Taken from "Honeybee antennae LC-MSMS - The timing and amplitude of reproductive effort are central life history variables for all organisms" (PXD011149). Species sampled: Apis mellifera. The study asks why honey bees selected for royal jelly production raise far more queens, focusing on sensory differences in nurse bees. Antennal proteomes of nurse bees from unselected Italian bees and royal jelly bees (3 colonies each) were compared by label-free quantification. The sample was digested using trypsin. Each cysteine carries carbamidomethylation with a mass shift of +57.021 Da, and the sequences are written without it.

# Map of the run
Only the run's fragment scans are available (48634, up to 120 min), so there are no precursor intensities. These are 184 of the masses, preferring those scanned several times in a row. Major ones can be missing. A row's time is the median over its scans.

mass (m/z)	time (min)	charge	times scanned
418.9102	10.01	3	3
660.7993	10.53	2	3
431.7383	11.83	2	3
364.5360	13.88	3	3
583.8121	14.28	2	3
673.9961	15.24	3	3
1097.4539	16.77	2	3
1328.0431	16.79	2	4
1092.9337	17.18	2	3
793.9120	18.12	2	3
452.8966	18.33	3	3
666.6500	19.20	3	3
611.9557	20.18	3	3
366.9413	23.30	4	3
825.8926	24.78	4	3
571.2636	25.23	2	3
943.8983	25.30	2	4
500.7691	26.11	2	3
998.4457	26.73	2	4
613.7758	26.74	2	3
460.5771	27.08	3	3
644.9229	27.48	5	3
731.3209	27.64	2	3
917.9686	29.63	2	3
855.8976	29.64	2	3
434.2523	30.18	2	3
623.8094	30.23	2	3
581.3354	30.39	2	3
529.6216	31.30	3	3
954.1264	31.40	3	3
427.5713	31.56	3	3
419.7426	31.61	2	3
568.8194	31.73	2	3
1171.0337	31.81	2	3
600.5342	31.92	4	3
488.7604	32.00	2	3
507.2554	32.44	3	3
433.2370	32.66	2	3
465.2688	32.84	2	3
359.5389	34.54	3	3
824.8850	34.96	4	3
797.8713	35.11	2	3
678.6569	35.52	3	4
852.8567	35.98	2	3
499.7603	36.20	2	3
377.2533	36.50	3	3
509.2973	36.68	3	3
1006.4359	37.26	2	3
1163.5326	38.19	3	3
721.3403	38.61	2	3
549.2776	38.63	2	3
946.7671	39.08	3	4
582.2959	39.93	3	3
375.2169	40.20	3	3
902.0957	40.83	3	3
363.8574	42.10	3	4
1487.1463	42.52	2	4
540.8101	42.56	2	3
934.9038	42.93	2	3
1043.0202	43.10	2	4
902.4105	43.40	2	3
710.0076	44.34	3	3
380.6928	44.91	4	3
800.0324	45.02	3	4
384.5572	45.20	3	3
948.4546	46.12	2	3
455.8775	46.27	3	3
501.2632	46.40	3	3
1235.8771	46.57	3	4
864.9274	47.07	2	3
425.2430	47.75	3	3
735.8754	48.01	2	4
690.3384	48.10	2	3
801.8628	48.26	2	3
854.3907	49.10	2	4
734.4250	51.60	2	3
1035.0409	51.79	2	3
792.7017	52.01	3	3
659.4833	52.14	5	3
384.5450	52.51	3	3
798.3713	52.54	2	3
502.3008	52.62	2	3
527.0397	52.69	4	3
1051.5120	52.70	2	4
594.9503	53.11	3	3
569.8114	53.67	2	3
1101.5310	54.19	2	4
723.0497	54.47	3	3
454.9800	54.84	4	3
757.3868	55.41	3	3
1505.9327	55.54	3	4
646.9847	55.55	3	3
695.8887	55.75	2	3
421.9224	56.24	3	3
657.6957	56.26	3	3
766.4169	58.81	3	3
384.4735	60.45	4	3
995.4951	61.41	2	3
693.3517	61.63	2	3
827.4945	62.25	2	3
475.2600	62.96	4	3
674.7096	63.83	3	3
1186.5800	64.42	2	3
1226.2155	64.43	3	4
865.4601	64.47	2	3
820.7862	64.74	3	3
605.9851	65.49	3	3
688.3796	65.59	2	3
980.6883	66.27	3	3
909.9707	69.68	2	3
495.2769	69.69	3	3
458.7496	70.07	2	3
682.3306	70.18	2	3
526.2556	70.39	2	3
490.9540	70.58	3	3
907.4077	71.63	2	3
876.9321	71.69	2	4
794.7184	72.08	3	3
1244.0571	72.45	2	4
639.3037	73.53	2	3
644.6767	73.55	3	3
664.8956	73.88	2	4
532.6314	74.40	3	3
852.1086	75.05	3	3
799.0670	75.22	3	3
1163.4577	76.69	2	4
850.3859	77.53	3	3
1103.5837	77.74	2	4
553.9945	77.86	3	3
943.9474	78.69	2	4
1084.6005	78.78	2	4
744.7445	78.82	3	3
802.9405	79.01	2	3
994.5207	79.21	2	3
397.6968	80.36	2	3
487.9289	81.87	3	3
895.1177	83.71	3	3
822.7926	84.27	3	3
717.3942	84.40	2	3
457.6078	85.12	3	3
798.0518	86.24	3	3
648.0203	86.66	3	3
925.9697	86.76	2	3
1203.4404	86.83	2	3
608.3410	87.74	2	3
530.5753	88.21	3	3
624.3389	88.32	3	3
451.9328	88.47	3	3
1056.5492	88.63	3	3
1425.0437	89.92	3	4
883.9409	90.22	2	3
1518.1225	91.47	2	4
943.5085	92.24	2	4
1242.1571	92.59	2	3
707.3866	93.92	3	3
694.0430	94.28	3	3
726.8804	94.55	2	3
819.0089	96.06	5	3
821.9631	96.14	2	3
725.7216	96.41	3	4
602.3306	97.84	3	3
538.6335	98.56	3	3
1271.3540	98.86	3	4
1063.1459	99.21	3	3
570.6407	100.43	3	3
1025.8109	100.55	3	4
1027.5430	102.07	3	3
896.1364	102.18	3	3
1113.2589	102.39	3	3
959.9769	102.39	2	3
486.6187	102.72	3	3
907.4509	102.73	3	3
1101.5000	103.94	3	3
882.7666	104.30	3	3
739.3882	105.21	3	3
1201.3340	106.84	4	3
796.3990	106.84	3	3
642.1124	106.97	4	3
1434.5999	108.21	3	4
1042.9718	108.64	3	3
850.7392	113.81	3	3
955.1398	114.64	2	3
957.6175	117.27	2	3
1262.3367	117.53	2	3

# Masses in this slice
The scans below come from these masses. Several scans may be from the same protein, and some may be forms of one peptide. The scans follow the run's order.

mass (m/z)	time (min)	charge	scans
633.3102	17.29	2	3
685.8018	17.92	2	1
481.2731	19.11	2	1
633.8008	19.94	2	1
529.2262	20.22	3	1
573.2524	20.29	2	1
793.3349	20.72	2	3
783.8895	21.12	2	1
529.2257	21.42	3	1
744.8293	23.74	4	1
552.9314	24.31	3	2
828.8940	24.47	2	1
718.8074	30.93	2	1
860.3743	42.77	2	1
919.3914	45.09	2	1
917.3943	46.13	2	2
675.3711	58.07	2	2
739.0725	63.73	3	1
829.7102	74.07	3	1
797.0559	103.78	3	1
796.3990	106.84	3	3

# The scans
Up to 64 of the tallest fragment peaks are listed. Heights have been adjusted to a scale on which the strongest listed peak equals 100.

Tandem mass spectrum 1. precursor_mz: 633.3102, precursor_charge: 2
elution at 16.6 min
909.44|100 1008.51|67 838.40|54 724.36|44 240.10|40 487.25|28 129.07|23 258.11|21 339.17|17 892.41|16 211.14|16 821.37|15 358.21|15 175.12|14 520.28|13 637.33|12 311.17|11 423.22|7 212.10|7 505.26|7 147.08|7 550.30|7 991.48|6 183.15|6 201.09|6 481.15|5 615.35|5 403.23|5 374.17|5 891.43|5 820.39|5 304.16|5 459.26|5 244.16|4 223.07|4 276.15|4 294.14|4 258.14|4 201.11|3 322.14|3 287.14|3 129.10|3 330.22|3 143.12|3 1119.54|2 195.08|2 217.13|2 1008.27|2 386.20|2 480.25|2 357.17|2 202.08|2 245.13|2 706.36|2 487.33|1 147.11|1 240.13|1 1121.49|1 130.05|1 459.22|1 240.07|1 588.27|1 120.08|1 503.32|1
Potential peptides: {"EQVANSSFVER": 0.99}
Identified fragments: y1 +R = 175.12, y2 +E = 304.16, y3 +V = 403.23, y4 +F = 550.30, y5 +S = 637.33, y6 +S = 724.36, y7 +N = 838.40, y8 +A = 909.44, y9 +V = 1008.51, b2 +EQ = 258.11, b3 +V = 357.17, y2-NH3 = 287.14, y3-NH3 = 386.20, y7-H2O = 820.39, y7-NH3 = 821.37, y8-H2O = 891.43, y8-NH3 = 892.41, y9-NH3 = 991.48, y10-NH3 = 1119.54, b2-H2O = 240.10, b3-H2O = 339.17, int NS = 202.08, int SSF = 322.14, imm F = 120.08

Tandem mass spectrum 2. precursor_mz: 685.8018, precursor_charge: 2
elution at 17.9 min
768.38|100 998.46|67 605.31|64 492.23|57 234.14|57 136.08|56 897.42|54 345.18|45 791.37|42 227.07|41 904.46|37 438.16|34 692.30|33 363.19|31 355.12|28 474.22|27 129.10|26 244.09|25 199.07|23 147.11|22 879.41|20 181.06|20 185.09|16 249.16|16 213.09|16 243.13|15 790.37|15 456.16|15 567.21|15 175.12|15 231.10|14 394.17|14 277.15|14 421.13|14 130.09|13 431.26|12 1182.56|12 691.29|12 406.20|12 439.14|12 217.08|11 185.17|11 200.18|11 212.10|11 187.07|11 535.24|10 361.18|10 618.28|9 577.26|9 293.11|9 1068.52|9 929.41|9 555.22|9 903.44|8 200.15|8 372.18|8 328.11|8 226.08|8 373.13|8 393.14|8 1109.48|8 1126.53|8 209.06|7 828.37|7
Potential peptides: {"EDQTEYLEESK": 0.99}
Identified fragments: y1 +K = 147.11, y2 +S = 234.14, y3 +E = 363.19, y4 +E = 492.23, y5 +L = 605.31, y6 +Y = 768.38, y7 +E = 897.42, y8 +T = 998.46, y9 +Q = 1126.53, b3 +EDQ = 373.13, y1-H2O = 129.10, y1-NH3 = 130.09, y3-H2O = 345.18, y4-H2O = 474.22, y7-H2O = 879.41, b2-H2O = 227.07, b3-H2O = 355.12, a2 = 217.08, int TE-H2O = 213.09, int TE = 231.10, int LE = 243.13, int DQ = 244.09, int YL-CO = 249.16, int YL = 277.15, int EY = 293.11, int LEE = 372.18, int EYL = 406.20, int EYLE = 535.24, imm Y = 136.08

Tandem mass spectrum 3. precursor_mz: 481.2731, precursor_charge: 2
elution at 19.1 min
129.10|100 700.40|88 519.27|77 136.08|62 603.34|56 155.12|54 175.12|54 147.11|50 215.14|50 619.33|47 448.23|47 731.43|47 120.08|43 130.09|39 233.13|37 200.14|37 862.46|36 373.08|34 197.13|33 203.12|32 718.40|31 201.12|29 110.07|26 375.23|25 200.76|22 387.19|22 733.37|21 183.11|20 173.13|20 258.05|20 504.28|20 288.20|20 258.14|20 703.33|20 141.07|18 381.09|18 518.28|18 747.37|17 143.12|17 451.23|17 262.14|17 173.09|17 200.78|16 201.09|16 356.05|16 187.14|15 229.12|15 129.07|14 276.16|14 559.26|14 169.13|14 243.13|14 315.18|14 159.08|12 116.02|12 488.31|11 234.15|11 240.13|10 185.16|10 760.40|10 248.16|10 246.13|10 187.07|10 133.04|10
Potential peptides: {"VMKDILDK": 0.98}
Identified fragments: y1 +K = 147.11, y2 +D = 262.14, y3 +L = 375.23, y4 +I = 488.31, y5 +D = 603.34, y6 +K = 731.43, y7 +M = 862.46, b6 = 700.40, y1-H2O = 129.10, y1-NH3 = 130.09, a2 = 203.12

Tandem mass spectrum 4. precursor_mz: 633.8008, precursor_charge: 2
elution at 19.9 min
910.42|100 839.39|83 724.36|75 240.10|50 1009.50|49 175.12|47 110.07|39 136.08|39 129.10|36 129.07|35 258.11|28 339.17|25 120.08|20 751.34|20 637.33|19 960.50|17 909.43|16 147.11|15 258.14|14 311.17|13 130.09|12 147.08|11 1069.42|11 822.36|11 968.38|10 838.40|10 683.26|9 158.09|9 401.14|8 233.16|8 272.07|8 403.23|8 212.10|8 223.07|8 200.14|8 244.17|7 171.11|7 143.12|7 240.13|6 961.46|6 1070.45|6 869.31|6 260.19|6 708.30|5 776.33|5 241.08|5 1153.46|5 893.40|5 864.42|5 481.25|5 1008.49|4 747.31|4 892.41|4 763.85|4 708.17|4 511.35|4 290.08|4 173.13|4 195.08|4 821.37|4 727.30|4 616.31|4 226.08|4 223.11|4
Against scan 1, this peptide measures about 0.98 Da heavier. The peaks in common include that scan's b2, y1, y3, y5 and y6. Moved by the same mass: that scan's y7 to 839.39, y8 to 910.42, y9 to 1009.50.
Potential peptides: {"EQVAN(deam)SSFVER": 0.99}
Identified fragments: y1 +R = 175.12, y3 +VE = 403.23, y5 +SF = 637.33, y6 +S = 724.36, y7 +N(deam) = 839.39, y8 +A = 910.42, y9 +V = 1009.50, b2 +EQ = 258.11, y1-NH3 = 158.09, y7-H2O = 821.37, y7-NH3 = 822.36, y8-H2O = 892.41, y8-NH3 = 893.40, b2-H2O = 240.10, b2-NH3 = 241.08, b3-H2O = 339.17, int VA-CO = 143.12, int VA = 171.11, imm F = 120.08

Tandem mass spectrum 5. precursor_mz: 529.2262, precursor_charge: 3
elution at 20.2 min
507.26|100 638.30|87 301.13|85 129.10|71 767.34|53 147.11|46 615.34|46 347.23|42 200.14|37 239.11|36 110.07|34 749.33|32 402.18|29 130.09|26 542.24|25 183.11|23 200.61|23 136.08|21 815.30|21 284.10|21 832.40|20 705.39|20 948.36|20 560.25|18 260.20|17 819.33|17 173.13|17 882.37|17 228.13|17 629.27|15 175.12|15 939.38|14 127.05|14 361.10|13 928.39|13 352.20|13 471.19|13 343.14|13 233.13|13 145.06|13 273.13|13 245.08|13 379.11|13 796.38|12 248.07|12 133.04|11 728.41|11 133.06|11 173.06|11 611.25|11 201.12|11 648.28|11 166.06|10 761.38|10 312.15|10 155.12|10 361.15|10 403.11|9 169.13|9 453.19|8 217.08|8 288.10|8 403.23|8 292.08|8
Potential peptides: {"YHTSASGDEMCSLK": 0.99}
Identified fragments: y1 +K = 147.11, y2 +L = 260.20, y3 +S = 347.23, y4 +C = 507.26, y5 +M = 638.30, y6 +E = 767.34, y7 +D = 882.37, b2 +YH = 301.13, b3 +T = 402.18, b5 +SA = 560.25, b8 +SGD = 819.33, b9 +E = 948.36, y1-H2O = 129.10, y1-NH3 = 130.09, y6-H2O = 749.33, b4-H2O = 471.19, b5-H2O = 542.24, b6-H2O = 629.27, a2 = 273.13, int SG-H2O = 127.05, int SG = 145.06, int GD = 173.06, int SL-CO = 173.13, int SL-H2O = 183.11, int SL = 201.12, int DE-CO = 217.08, int HT = 239.11, int DE = 245.08, int CS = 248.07, int MC = 292.08, int CSL-H2O = 343.14, int MCS-H2O = 361.10, int CSL = 361.15, int MCS = 379.11, imm H = 110.07, imm C(cam) = 133.04, imm Y = 136.08

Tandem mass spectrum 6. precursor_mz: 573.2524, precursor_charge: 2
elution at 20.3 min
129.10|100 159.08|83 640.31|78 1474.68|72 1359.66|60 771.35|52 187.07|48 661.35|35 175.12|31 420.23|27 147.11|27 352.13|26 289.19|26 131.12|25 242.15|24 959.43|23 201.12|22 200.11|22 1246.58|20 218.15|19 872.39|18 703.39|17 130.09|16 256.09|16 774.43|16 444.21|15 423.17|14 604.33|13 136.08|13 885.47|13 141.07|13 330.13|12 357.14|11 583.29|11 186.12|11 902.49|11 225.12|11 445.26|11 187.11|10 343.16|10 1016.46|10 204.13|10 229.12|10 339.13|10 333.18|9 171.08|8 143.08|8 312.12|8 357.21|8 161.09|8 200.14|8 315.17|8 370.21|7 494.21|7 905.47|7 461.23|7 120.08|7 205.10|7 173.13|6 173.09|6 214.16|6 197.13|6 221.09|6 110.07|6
Potential peptides: {"DASTMGYMAAK": 0.99}
Identified fragments: y1 +K = 147.11, y2 +A = 218.15, y3 +A = 289.19, y4 +M = 420.23, y5 +Y = 583.29, y6 +G = 640.31, y7 +M = 771.35, y8 +T = 872.39, y9 +S = 959.43, b2 +DA = 187.07, y1-H2O = 129.10, y1-NH3 = 130.09, y2-H2O = 200.14, y2-NH3 = 201.12, b3-H2O = 256.09, b4-H2O = 357.14, a2 = 159.08, int MGY = 352.13, int GYMA = 423.17, imm Y = 136.08
Likely also present: LKDINVENTEDNRR, 3+, precursor 572.63. Ions: y1 = 175.12, b3 = 357.21, y3 = 445.26, y10 = 1246.58, y11 = 1359.66, y12 = 1474.68

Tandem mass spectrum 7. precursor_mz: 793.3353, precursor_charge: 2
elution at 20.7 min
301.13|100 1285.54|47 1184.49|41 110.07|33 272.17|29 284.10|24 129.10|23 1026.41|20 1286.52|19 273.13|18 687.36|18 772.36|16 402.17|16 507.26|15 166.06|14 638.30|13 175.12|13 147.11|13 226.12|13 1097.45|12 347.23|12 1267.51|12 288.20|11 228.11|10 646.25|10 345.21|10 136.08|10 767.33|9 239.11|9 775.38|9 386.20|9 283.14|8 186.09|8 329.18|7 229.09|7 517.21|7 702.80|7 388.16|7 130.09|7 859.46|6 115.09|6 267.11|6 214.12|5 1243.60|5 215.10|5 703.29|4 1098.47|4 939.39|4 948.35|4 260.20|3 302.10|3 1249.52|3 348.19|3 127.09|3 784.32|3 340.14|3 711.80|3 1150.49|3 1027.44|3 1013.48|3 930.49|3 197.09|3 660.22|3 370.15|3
Same neutral mass as scan 5, in a different charge state and at about the same time. Recurring here: that scan's b3, b9, y1, y2, y3, y4, y5 and y6.
Potential peptides: {"YHTSASGDEMCSLK": 0.99}
Identified fragments: y1 +K = 147.11, y2 +L = 260.20, y3 +S = 347.23, y4 +C = 507.26, y5 +M = 638.30, y6 +E = 767.33, y8 +GD = 939.39, y9 +S = 1026.41, y10 +A = 1097.45, y11 +S = 1184.49, y12 +T = 1285.54, y13++ +H = 711.80, b2 +YH = 301.13, b3 +T = 402.17, b9 = 948.35, y1-H2O = 129.10, y1-NH3 = 130.09, y12-H2O = 1267.51, y13-H2O++ = 702.80, y13-NH3++ = 703.29, a2 = 273.13, parent-H2O++ = 784.32, int HT = 239.11, imm H = 110.07, imm Y = 136.08

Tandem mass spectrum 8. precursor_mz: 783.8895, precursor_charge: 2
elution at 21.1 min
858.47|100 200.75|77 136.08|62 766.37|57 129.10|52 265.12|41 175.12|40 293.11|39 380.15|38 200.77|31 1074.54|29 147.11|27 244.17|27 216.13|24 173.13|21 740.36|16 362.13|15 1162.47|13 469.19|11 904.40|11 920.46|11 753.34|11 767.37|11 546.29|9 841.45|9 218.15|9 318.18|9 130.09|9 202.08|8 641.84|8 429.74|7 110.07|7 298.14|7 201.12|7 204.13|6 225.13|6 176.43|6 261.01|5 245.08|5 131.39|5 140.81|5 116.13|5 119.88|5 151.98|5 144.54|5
Potential peptides: {"YESLTDPSKLDNGK": 0.99}
Identified fragments: y1 +K = 147.11, y2 +G = 204.13, y3 +N = 318.18, y5 +LD = 546.29, y8 +PSK = 858.47, y8++ = 429.74, y10 +TD = 1074.54, b2 +YE = 293.11, b3 +S = 380.15, y1-H2O = 129.10, y1-NH3 = 130.09, y8-NH3 = 841.45, b3-H2O = 362.13, a2 = 265.12, int SL-CO = 173.13, int SL = 201.12, int SK = 216.13, imm Y = 136.08

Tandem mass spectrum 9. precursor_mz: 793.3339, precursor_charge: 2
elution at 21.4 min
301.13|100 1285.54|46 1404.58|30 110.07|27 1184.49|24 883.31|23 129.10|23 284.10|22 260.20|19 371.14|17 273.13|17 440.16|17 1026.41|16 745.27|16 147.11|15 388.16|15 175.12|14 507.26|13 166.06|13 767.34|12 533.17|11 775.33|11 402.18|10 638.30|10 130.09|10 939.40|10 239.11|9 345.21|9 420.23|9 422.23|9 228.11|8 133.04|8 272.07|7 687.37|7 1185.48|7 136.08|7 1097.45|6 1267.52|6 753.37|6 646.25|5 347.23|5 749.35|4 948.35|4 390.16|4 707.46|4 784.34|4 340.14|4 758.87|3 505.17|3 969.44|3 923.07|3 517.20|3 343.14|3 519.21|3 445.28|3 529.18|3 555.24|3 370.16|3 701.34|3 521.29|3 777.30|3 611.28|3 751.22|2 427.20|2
The same precursor as scan 7. Recurring here: that scan's y4, y5, y6, y8, y9, y10, y11 and y12.
Potential peptides: {"YHTSASGDEMCSLK": 0.99}
Identified fragments: y1 +K = 147.11, y2 +L = 260.20, y3 +S = 347.23, y4 +C = 507.26, y5 +M = 638.30, y6 +E = 767.34, y8 +GD = 939.40, y9 +S = 1026.41, y10 +A = 1097.45, y11 +S = 1184.49, y12 +T = 1285.54, b2 +YH = 301.13, b3 +T = 402.18, y1-H2O = 129.10, y1-NH3 = 130.09, y12-H2O = 1267.52, y13-H2O = 1404.58, a2 = 273.13, parent-H2O++ = 784.34, int HT = 239.11, imm H = 110.07, imm C(cam) = 133.04, imm Y = 136.08

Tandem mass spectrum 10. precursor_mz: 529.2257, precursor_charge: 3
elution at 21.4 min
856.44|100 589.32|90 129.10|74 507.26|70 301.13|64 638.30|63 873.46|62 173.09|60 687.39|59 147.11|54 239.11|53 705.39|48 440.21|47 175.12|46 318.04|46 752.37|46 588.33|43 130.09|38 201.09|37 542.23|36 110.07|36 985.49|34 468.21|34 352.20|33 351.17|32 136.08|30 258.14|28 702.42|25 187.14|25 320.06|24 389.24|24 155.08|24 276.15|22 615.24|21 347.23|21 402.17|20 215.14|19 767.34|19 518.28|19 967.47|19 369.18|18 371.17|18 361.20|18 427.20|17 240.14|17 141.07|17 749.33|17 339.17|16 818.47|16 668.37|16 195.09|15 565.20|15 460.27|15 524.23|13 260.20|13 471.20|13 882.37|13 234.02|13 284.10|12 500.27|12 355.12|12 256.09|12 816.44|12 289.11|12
The same neutral mass as scan 7, in a different charge state. Recurring here: scan 7's b2, b3, y1, y2, y3, y4, y5 and y6.
Potential peptides: {"YHTSASGDEMCSLK": 0.99}
Identified fragments: y1 +K = 147.11, y2 +L = 260.20, y3 +S = 347.23, y4 +C = 507.26, y5 +M = 638.30, y6 +E = 767.34, y7 +D = 882.37, b2 +YH = 301.13, b3 +T = 402.17, y1-H2O = 129.10, y1-NH3 = 130.09, y6-H2O = 749.33, b4-H2O = 471.20, b5-H2O = 542.23, imm H = 110.07, imm Y = 136.08
Likely also present: ANGEVQVWR, 2+, precursor 529.77. Ions: y1 = 175.12, y2 = 361.20, y3 = 460.27, y4 = 588.33, y5 = 687.39, y6 = 816.44, y7 = 873.46

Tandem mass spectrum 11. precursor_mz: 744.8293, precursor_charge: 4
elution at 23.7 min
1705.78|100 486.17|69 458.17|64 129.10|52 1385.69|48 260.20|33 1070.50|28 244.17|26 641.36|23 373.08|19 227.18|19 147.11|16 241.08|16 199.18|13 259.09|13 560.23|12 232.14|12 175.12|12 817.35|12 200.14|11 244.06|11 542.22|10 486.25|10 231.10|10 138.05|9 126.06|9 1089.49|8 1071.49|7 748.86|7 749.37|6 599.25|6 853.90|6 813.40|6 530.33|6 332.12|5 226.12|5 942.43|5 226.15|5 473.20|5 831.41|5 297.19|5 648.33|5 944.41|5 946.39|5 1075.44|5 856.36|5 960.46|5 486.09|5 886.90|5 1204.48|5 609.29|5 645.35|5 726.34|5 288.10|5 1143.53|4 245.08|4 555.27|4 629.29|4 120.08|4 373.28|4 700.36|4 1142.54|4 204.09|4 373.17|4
Potential peptides: {"DKELSEDEEEEEEPAKEEGEDTGKPK": 0.99}
Identified fragments: y1 +K = 147.11, y2 +P = 244.17, y5 +TGK = 530.33, y6 +D = 645.35, y8 +GE = 831.41, y9 +E = 960.46, y10 +E = 1089.49, y11++ +K = 609.29, y13 +PA = 1385.69, y16++ +EEE = 886.90, b3 +DKE = 373.17, b4 +L = 486.25, b7 +SED = 817.35, b8 +E = 946.39, b9 +E = 1075.44, b10 +E = 1204.48, b16++ = 944.41, y1-H2O = 129.10, y2-H2O = 226.15, y8-H2O = 813.40, y10-H2O = 1071.49, y14-H2O++ = 748.86, y14-NH3++ = 749.37, y17-H2O++ = 942.43, b2-H2O = 226.12, b5-H2O = 555.27, int PAK = 297.19

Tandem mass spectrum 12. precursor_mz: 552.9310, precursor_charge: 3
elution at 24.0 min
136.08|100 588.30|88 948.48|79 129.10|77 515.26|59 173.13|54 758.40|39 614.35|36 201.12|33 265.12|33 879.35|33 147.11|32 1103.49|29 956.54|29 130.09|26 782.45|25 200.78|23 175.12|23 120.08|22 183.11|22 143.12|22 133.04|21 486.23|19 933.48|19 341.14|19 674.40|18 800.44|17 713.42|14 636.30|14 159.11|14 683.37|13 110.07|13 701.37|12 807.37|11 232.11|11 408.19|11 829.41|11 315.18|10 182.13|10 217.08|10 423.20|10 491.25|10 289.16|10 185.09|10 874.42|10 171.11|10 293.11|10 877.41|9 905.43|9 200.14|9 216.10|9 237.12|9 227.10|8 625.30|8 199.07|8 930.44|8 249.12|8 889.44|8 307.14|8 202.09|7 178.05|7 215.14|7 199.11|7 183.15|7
Potential peptides: {"YESLTDPSKLDTCK": 0.90}
Identified fragments: y1 +K = 147.11, y2 +C = 307.14, y3 +T = 408.19, y5 +LD = 636.30, y8 +PSK = 948.48, b2 +YE = 293.11, b11++ = 625.30, y1-H2O = 129.10, y1-NH3 = 130.09, a2 = 265.12, imm C(cam) = 133.04, imm Y = 136.08

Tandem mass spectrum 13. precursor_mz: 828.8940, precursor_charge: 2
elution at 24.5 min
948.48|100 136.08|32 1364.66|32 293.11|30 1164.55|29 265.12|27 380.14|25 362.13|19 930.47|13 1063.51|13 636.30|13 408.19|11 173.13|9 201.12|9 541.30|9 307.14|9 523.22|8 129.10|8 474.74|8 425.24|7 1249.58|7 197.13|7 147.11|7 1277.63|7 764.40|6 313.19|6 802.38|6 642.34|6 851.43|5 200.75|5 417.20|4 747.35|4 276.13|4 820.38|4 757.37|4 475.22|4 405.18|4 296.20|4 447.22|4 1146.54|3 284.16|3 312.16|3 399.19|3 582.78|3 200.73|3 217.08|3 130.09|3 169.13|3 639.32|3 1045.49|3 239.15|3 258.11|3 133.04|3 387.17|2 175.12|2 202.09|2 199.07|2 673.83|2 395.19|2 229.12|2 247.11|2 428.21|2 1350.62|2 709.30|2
Same neutral mass as scan 12, at another charge. Recurring here: scan 12's b2, y1, y2, y3, y5 and y8.
Potential peptides: {"YESLTDPSKLDTCK": 0.99}
Identified fragments: y1 +K = 147.11, y2 +C = 307.14, y3 +T = 408.19, y4 +D = 523.22, y5 +L = 636.30, y6 +K = 764.40, y7 +S = 851.43, y8 +P = 948.48, y8++ = 474.74, y9 +D = 1063.51, y10 +T = 1164.55, y10++ = 582.78, y11 +L = 1277.63, y11++ = 639.32, y12 +S = 1364.66, y13++ +E = 747.35, b2 +YE = 293.11, b3 +S = 380.14, b6 +LTD = 709.30, b11 = 1249.58, b12 +T = 1350.62, y1-H2O = 129.10, y1-NH3 = 130.09, y8-H2O = 930.47, y9-H2O = 1045.49, y10-H2O = 1146.54, y12-H2O++ = 673.83, b3-H2O = 362.13, b4-H2O = 475.22, a2 = 265.12, parent-NH3++ = 820.38, int SL-CO = 173.13, int ES-H2O = 199.07, int SL = 201.12, int ES = 217.08, int LD = 229.12, int PSK = 313.19, int SLTD = 417.20, int DPSK = 428.21, int PSKLD = 541.30, int PSKLDT = 642.34, imm C(cam) = 133.04, imm Y = 136.08

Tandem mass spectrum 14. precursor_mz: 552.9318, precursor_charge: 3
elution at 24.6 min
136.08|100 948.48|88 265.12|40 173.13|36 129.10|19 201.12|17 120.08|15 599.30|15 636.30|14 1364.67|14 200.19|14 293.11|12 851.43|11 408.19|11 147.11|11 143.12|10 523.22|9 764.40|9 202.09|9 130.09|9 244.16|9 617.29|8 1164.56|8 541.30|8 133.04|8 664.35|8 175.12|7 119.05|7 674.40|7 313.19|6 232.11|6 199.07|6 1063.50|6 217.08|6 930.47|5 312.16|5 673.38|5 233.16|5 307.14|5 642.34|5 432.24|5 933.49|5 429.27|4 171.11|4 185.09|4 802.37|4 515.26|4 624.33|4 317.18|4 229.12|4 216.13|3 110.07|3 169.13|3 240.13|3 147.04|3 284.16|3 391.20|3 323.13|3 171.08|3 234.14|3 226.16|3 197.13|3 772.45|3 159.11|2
The same neutral mass as scan 13, at another charge and at about the same time. The peaks in common include that scan's y4, y5, y6, y7, y8, y9, y10 and y12.
Potential peptides: {"YESLTDPSKLDTCK": 0.99}
Identified fragments: y1 +K = 147.11, y2 +C = 307.14, y3 +T = 408.19, y4 +D = 523.22, y5 +L = 636.30, y6 +K = 764.40, y7 +S = 851.43, y8 +P = 948.48, y9 +D = 1063.50, y10 +T = 1164.56, y12 +SL = 1364.67, b2 +YE = 293.11, y1-H2O = 129.10, y1-NH3 = 130.09, y8-H2O = 930.47, a2 = 265.12, int SL-CO = 173.13, int PS = 185.09, int ES-H2O = 199.07, int SL = 201.12, int SK = 216.13, int ES = 217.08, int LD = 229.12, int PSK = 313.19, int PSKLD = 541.30, int PSKLDT = 642.34, imm C(cam) = 133.04, imm Y = 136.08

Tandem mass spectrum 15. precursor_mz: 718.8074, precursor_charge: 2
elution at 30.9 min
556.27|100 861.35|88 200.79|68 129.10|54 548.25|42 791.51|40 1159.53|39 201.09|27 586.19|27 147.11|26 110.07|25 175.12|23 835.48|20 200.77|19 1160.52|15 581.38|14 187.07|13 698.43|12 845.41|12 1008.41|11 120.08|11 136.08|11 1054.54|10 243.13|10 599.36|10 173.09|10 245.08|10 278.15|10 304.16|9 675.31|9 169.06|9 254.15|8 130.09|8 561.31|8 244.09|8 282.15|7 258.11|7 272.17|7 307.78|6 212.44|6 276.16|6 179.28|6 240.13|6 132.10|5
Potential peptides: {"EGLEFPEDEDEK": 0.90}
Identified fragments: y1 +K = 147.11, y2 +E = 276.16, y7 = 861.35, y8 +F = 1008.41, b2 +EG = 187.07, y1-H2O = 129.10, y1-NH3 = 130.09, b2-H2O = 169.06, b3-H2O = 282.15, imm F = 120.08

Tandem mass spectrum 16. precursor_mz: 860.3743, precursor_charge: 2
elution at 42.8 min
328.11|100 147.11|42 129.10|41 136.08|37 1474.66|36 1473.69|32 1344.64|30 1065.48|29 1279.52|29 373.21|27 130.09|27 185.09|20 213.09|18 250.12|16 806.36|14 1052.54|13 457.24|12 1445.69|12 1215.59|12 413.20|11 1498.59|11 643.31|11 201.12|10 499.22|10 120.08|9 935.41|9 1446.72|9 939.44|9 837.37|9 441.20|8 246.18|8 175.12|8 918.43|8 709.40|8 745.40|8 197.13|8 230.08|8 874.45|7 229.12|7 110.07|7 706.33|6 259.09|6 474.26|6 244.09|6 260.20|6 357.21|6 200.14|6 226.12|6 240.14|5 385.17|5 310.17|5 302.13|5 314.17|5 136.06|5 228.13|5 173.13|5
Potential peptides: {"PDDISQEEYGEFYK": 0.99}
Identified fragments: y1 +K = 147.11, y2 +Y = 310.17, y3 +F = 457.24, y5 +GE = 643.31, y7 +EY = 935.41, b2 +PD = 213.09, b3 +D = 328.11, b4 +I = 441.20, y1-H2O = 129.10, y1-NH3 = 130.09, a2 = 185.09, a4 = 413.20, int IS-CO = 173.13, int IS = 201.12, int DI = 229.12, int EE = 259.09, imm F = 120.08, imm Y = 136.08

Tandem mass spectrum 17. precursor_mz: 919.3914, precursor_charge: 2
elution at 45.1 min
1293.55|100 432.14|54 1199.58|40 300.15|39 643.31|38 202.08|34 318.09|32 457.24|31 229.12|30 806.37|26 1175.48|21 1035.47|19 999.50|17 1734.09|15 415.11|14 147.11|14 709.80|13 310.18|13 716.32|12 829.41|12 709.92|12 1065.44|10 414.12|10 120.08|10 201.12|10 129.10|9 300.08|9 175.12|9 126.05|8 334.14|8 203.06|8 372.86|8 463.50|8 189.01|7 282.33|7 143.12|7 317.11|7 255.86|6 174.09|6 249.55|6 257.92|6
Potential peptides: {"NSDDITQEEYGEFYK": 0.99}
Identified fragments: y1 +K = 147.11, y2 +Y = 310.18, y3 +F = 457.24, y5 +GE = 643.31, y6 +Y = 806.37, y10 = 1293.55, b2 +NS = 202.08, b3 +D = 317.11, b4 +D = 432.14, y1-H2O = 129.10, y9-NH3 = 1175.48, b3-NH3 = 300.08, b4-H2O = 414.12, b4-NH3 = 415.11, a2 = 174.09, int DI-CO = 201.12, int SD = 203.06, int DI = 229.12, int SDD = 318.09, int GEF = 334.14, imm F = 120.08

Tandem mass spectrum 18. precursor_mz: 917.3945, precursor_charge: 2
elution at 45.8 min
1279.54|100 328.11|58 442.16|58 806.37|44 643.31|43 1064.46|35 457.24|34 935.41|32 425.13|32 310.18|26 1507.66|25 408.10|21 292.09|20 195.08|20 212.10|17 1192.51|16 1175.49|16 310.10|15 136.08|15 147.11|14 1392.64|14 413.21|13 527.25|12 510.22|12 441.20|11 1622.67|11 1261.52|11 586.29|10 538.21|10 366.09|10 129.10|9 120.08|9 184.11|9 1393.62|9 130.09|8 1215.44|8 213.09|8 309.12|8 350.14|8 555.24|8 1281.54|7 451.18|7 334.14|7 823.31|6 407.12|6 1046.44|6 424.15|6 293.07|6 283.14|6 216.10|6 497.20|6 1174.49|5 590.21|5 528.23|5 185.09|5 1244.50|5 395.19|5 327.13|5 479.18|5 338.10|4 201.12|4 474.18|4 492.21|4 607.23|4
Against scan 16, this peptide measures about 114.04 Da heavier. Recurring here: scan 16's y1, y2, y3, y5 and y7. Shifted by that mass: scan 16's b2 to 327.13 (b3 here), b3 to 442.16 (b4 here), b4 to 555.24 (b5 here).
Potential peptides: {"NPDDISQEEYGEFYK": 0.99}
Identified fragments: y1 +K = 147.11, y2 +Y = 310.18, y3 +F = 457.24, y4 +E = 586.29, y5 +G = 643.31, y6 +Y = 806.37, y7 +E = 935.41, y8 +E = 1064.46, y9 +Q = 1192.51, y10 +S = 1279.54, y11 +I = 1392.64, y12 +D = 1507.66, b2 +NP = 212.10, b3 +D = 327.13, b4 +D = 442.16, b5 +I = 555.24, y1-H2O = 129.10, y1-NH3 = 130.09, y8-H2O = 1046.44, y9-H2O = 1174.49, y9-NH3 = 1175.49, b2-NH3 = 195.08, b3-H2O = 309.12, b3-NH3 = 310.10, b4-H2O = 424.15, b4-NH3 = 425.13, b5-NH3 = 538.21, a2 = 184.11, a5 = 527.25, int PD-CO = 185.09, int IS = 201.12, int PD = 213.09, int SQ = 216.10, int PDD = 328.11, int GEF = 334.14, int EYG = 350.14, int PDDI = 441.20, int SQEE = 474.18, int EEYG = 479.18, int YGEF = 497.20, int PDDIS = 528.23, imm F = 120.08, imm Y = 136.08

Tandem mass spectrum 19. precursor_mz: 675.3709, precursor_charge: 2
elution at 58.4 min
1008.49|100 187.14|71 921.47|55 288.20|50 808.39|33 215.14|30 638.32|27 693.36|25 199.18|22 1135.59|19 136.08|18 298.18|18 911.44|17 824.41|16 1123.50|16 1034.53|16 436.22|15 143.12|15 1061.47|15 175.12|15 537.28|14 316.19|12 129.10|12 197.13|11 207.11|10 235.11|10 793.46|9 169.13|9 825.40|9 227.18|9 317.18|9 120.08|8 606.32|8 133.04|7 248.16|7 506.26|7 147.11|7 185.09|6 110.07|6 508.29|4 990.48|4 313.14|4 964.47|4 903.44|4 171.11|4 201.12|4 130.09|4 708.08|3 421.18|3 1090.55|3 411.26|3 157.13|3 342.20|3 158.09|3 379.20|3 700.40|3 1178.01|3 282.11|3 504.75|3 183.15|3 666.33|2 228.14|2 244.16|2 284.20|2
Potential peptides: {"TLTILDSGIGMTK": 0.99}
Identified fragments: y1 +K = 147.11, y2 +T = 248.16, y3 +M = 379.20, y4 +G = 436.22, y6 +GI = 606.32, y7 +S = 693.36, y8 +D = 808.39, y9 +L = 921.47, y11 +TI = 1135.59, b2 +TL = 215.14, b3 +T = 316.19, y1-H2O = 129.10, y1-NH3 = 130.09, b2-H2O = 197.13, b3-H2O = 298.18, b4-H2O = 411.26, a2 = 187.14, int GIG = 228.14
Likely also present: ILDPSWTGTFGR, 2+, precursor 675.35. Ions: y1 = 175.12, b2 = 227.18, b3 = 342.20, y5 = 537.28, y6 = 638.32, y8 = 911.44, y9 = 1008.49

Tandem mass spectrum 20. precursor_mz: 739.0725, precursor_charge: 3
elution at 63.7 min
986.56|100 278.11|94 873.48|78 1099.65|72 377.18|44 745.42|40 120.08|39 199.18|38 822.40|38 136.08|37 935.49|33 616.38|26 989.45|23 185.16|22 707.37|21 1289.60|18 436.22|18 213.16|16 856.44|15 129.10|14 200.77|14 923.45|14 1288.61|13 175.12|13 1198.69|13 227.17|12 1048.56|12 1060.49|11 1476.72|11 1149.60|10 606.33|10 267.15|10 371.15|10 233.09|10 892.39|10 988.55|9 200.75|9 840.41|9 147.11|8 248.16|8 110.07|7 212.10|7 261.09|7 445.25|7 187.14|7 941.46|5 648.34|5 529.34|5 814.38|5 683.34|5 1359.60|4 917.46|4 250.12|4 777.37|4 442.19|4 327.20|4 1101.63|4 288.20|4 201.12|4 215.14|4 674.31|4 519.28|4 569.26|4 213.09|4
Potential peptides: {"IIPNKNDGTLTIIDTGIGMTK": 0.99}
Identified fragments: y1 +K = 147.11, y2 +T = 248.16, y4 +GM = 436.22, y6 +GI = 606.33, y7 +T = 707.37, y8 +D = 822.40, y9 +I = 935.49, y10 +I = 1048.56, b2 +II = 227.17, y1-H2O = 129.10, y9-H2O = 917.46, a2 = 199.18

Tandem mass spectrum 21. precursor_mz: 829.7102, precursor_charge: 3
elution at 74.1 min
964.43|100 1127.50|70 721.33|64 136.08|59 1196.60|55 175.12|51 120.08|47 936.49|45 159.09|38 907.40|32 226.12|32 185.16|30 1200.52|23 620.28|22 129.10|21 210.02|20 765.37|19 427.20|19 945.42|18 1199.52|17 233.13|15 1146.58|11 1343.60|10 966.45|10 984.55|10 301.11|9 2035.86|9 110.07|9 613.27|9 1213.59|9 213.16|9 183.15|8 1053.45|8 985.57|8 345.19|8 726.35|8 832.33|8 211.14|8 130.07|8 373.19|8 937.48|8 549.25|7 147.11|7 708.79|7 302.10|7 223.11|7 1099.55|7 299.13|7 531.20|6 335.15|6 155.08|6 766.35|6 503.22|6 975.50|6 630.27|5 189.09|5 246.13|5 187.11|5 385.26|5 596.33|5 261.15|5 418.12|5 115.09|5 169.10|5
Potential peptides: {"LVDSPCCIVTSQYGWTANMER": 0.99}
Identified fragments: y1 +R = 175.12, y4 +NME = 549.25, y5 +A = 620.28, y6 +T = 721.33, y7 +W = 907.40, y8 +G = 964.43, y9 +Y = 1127.50, b2 +LV = 213.16, b7 = 832.33, b8 +I = 945.42, b12-NH3 = 1343.60, b18-NH3 = 2035.86, a2 = 185.16, int TS = 189.09, int CIV = 373.19, int PCC = 418.12, imm Y = 136.08, imm W = 159.09

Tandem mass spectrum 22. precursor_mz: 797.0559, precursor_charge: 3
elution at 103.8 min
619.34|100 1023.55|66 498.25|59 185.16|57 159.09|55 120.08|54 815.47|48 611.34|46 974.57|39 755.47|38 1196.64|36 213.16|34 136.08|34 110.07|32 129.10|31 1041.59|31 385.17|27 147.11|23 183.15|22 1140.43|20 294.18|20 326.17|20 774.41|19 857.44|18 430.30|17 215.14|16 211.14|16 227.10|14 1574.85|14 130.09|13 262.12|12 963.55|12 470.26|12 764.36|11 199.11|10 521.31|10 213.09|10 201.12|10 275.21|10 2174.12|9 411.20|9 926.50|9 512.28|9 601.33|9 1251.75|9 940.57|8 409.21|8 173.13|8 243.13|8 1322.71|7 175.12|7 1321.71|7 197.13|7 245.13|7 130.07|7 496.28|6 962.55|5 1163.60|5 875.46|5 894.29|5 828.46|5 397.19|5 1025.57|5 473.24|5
Potential peptides: {"VFIM(ox)DNCEDLIPEYLNFIK": 0.85}
Identified fragments: y1 +K = 147.11, y4 +NFI = 521.31, y7 +EYL = 926.50, y8 +P = 1023.55, y8++ = 512.28, b9 = 1140.43, y1-H2O = 129.10, y1-NH3 = 130.09, imm F = 120.08, imm Y = 136.08

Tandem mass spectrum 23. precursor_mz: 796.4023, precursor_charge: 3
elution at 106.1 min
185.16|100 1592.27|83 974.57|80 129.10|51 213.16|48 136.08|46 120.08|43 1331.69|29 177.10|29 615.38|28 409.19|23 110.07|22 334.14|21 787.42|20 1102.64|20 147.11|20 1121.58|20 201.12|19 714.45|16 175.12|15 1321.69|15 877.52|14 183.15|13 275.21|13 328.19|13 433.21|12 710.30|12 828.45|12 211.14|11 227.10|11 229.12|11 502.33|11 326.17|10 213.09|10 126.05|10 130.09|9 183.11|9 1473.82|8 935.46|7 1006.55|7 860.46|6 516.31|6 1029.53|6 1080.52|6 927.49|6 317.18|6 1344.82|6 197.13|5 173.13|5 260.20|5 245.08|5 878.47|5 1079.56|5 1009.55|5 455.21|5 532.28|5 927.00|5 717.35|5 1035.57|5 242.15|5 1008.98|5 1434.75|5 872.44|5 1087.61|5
Potential peptides: {"GFEVVYMTEPIDEYVVQQLK": 0.99}
Identified fragments: y1 +K = 147.11, y2 +L = 260.20, y4 +QQ = 516.31, y5 +V = 615.38, y6 +V = 714.45, y8 +EY = 1006.55, y9 +D = 1121.58, b3 +GFE = 334.14, b4 +V = 433.21, b5 +V = 532.28, y1-H2O = 129.10, y1-NH3 = 130.09, a2 = 177.10, int PID = 326.17, int EVV = 328.19, int EPID = 455.21, imm F = 120.08, imm Y = 136.08

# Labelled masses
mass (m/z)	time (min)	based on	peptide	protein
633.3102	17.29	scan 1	EQVANSSFVER	Heat shock protein 83 (A0A8U0WQG7)
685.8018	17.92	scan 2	EDQTEYLEESK	Heat shock protein 83 (A0A8U0WQG7)
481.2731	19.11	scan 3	VMKDILDK	Heat shock protein 83 (A0A8U0WQG7)
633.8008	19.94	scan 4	EQVAN(deam)SSFVER	Heat shock protein 83 (A0A8U0WQG7)
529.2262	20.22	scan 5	YHTSASGDEMCSLK	Heat shock protein 83 (A0A8U0WQG7)
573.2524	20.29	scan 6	DASTMGYMAAK	Heat shock protein 83 (A0A8U0WQG7)
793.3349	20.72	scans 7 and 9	YHTSASGDEMCSLK	Heat shock protein 83 (A0A8U0WQG7)
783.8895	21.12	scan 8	YESLTDPSKLDNGK	a variant or close relative of Heat shock protein 83 (A0A8U0WQG7)
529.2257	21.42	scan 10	YHTSASGDEMCSLK	Heat shock protein 83 (A0A8U0WQG7)
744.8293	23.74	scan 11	DKELSEDEEEEEEPAKEEGEDTGKPK	Heat shock protein 83 (A0A8U0WQG7)
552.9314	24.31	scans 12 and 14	YESLTDPSKLDTCK	Heat shock protein 83 (A0A8U0WQG7)
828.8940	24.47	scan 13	YESLTDPSKLDTCK	Heat shock protein 83 (A0A8U0WQG7)
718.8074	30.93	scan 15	EGLEFPEDEDEK	a variant or close relative of Heat shock protein 83 (A0A8U0WQG7)
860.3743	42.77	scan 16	PDDISQEEYGEFYK	Heat shock protein 83 (A0A8U0WQG7)
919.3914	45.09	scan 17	NSDDITQEEYGEFYK	a variant or close relative of Heat shock protein 83 (A0A8U0WQG7)
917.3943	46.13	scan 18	NPDDISQEEYGEFYK	Heat shock protein 83 (A0A8U0WQG7)
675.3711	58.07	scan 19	TLTILDSGIGMTK	Heat shock protein 83 (A0A8U0WQG7)
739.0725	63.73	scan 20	IIPNKNDGTLTIIDTGIGMTK	a variant or close relative of Heat shock protein 83 (A0A8U0WQG7)
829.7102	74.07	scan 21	LVDSPCCIVTSQYGWTANMER	Heat shock protein 83 (A0A8U0WQG7)
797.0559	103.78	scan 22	VFIM(ox)DNCEDLIPEYLNFIK	Heat shock protein 83 (A0A8U0WQG7)
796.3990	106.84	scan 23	GFEVVYMTEPIDEYVVQQLK	Heat shock protein 83 (A0A8U0WQG7)

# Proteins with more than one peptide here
- Scans 1, 2, 3, 4, 5, 6, 7, 8, 9, 10, 11, 12, 13, 14, 15, 16, 17, 18, 19, 20, 21, 22 and 23: 17 peptides of Heat shock protein 83 (408928, A0A8U0WQG7) or of its close relatives.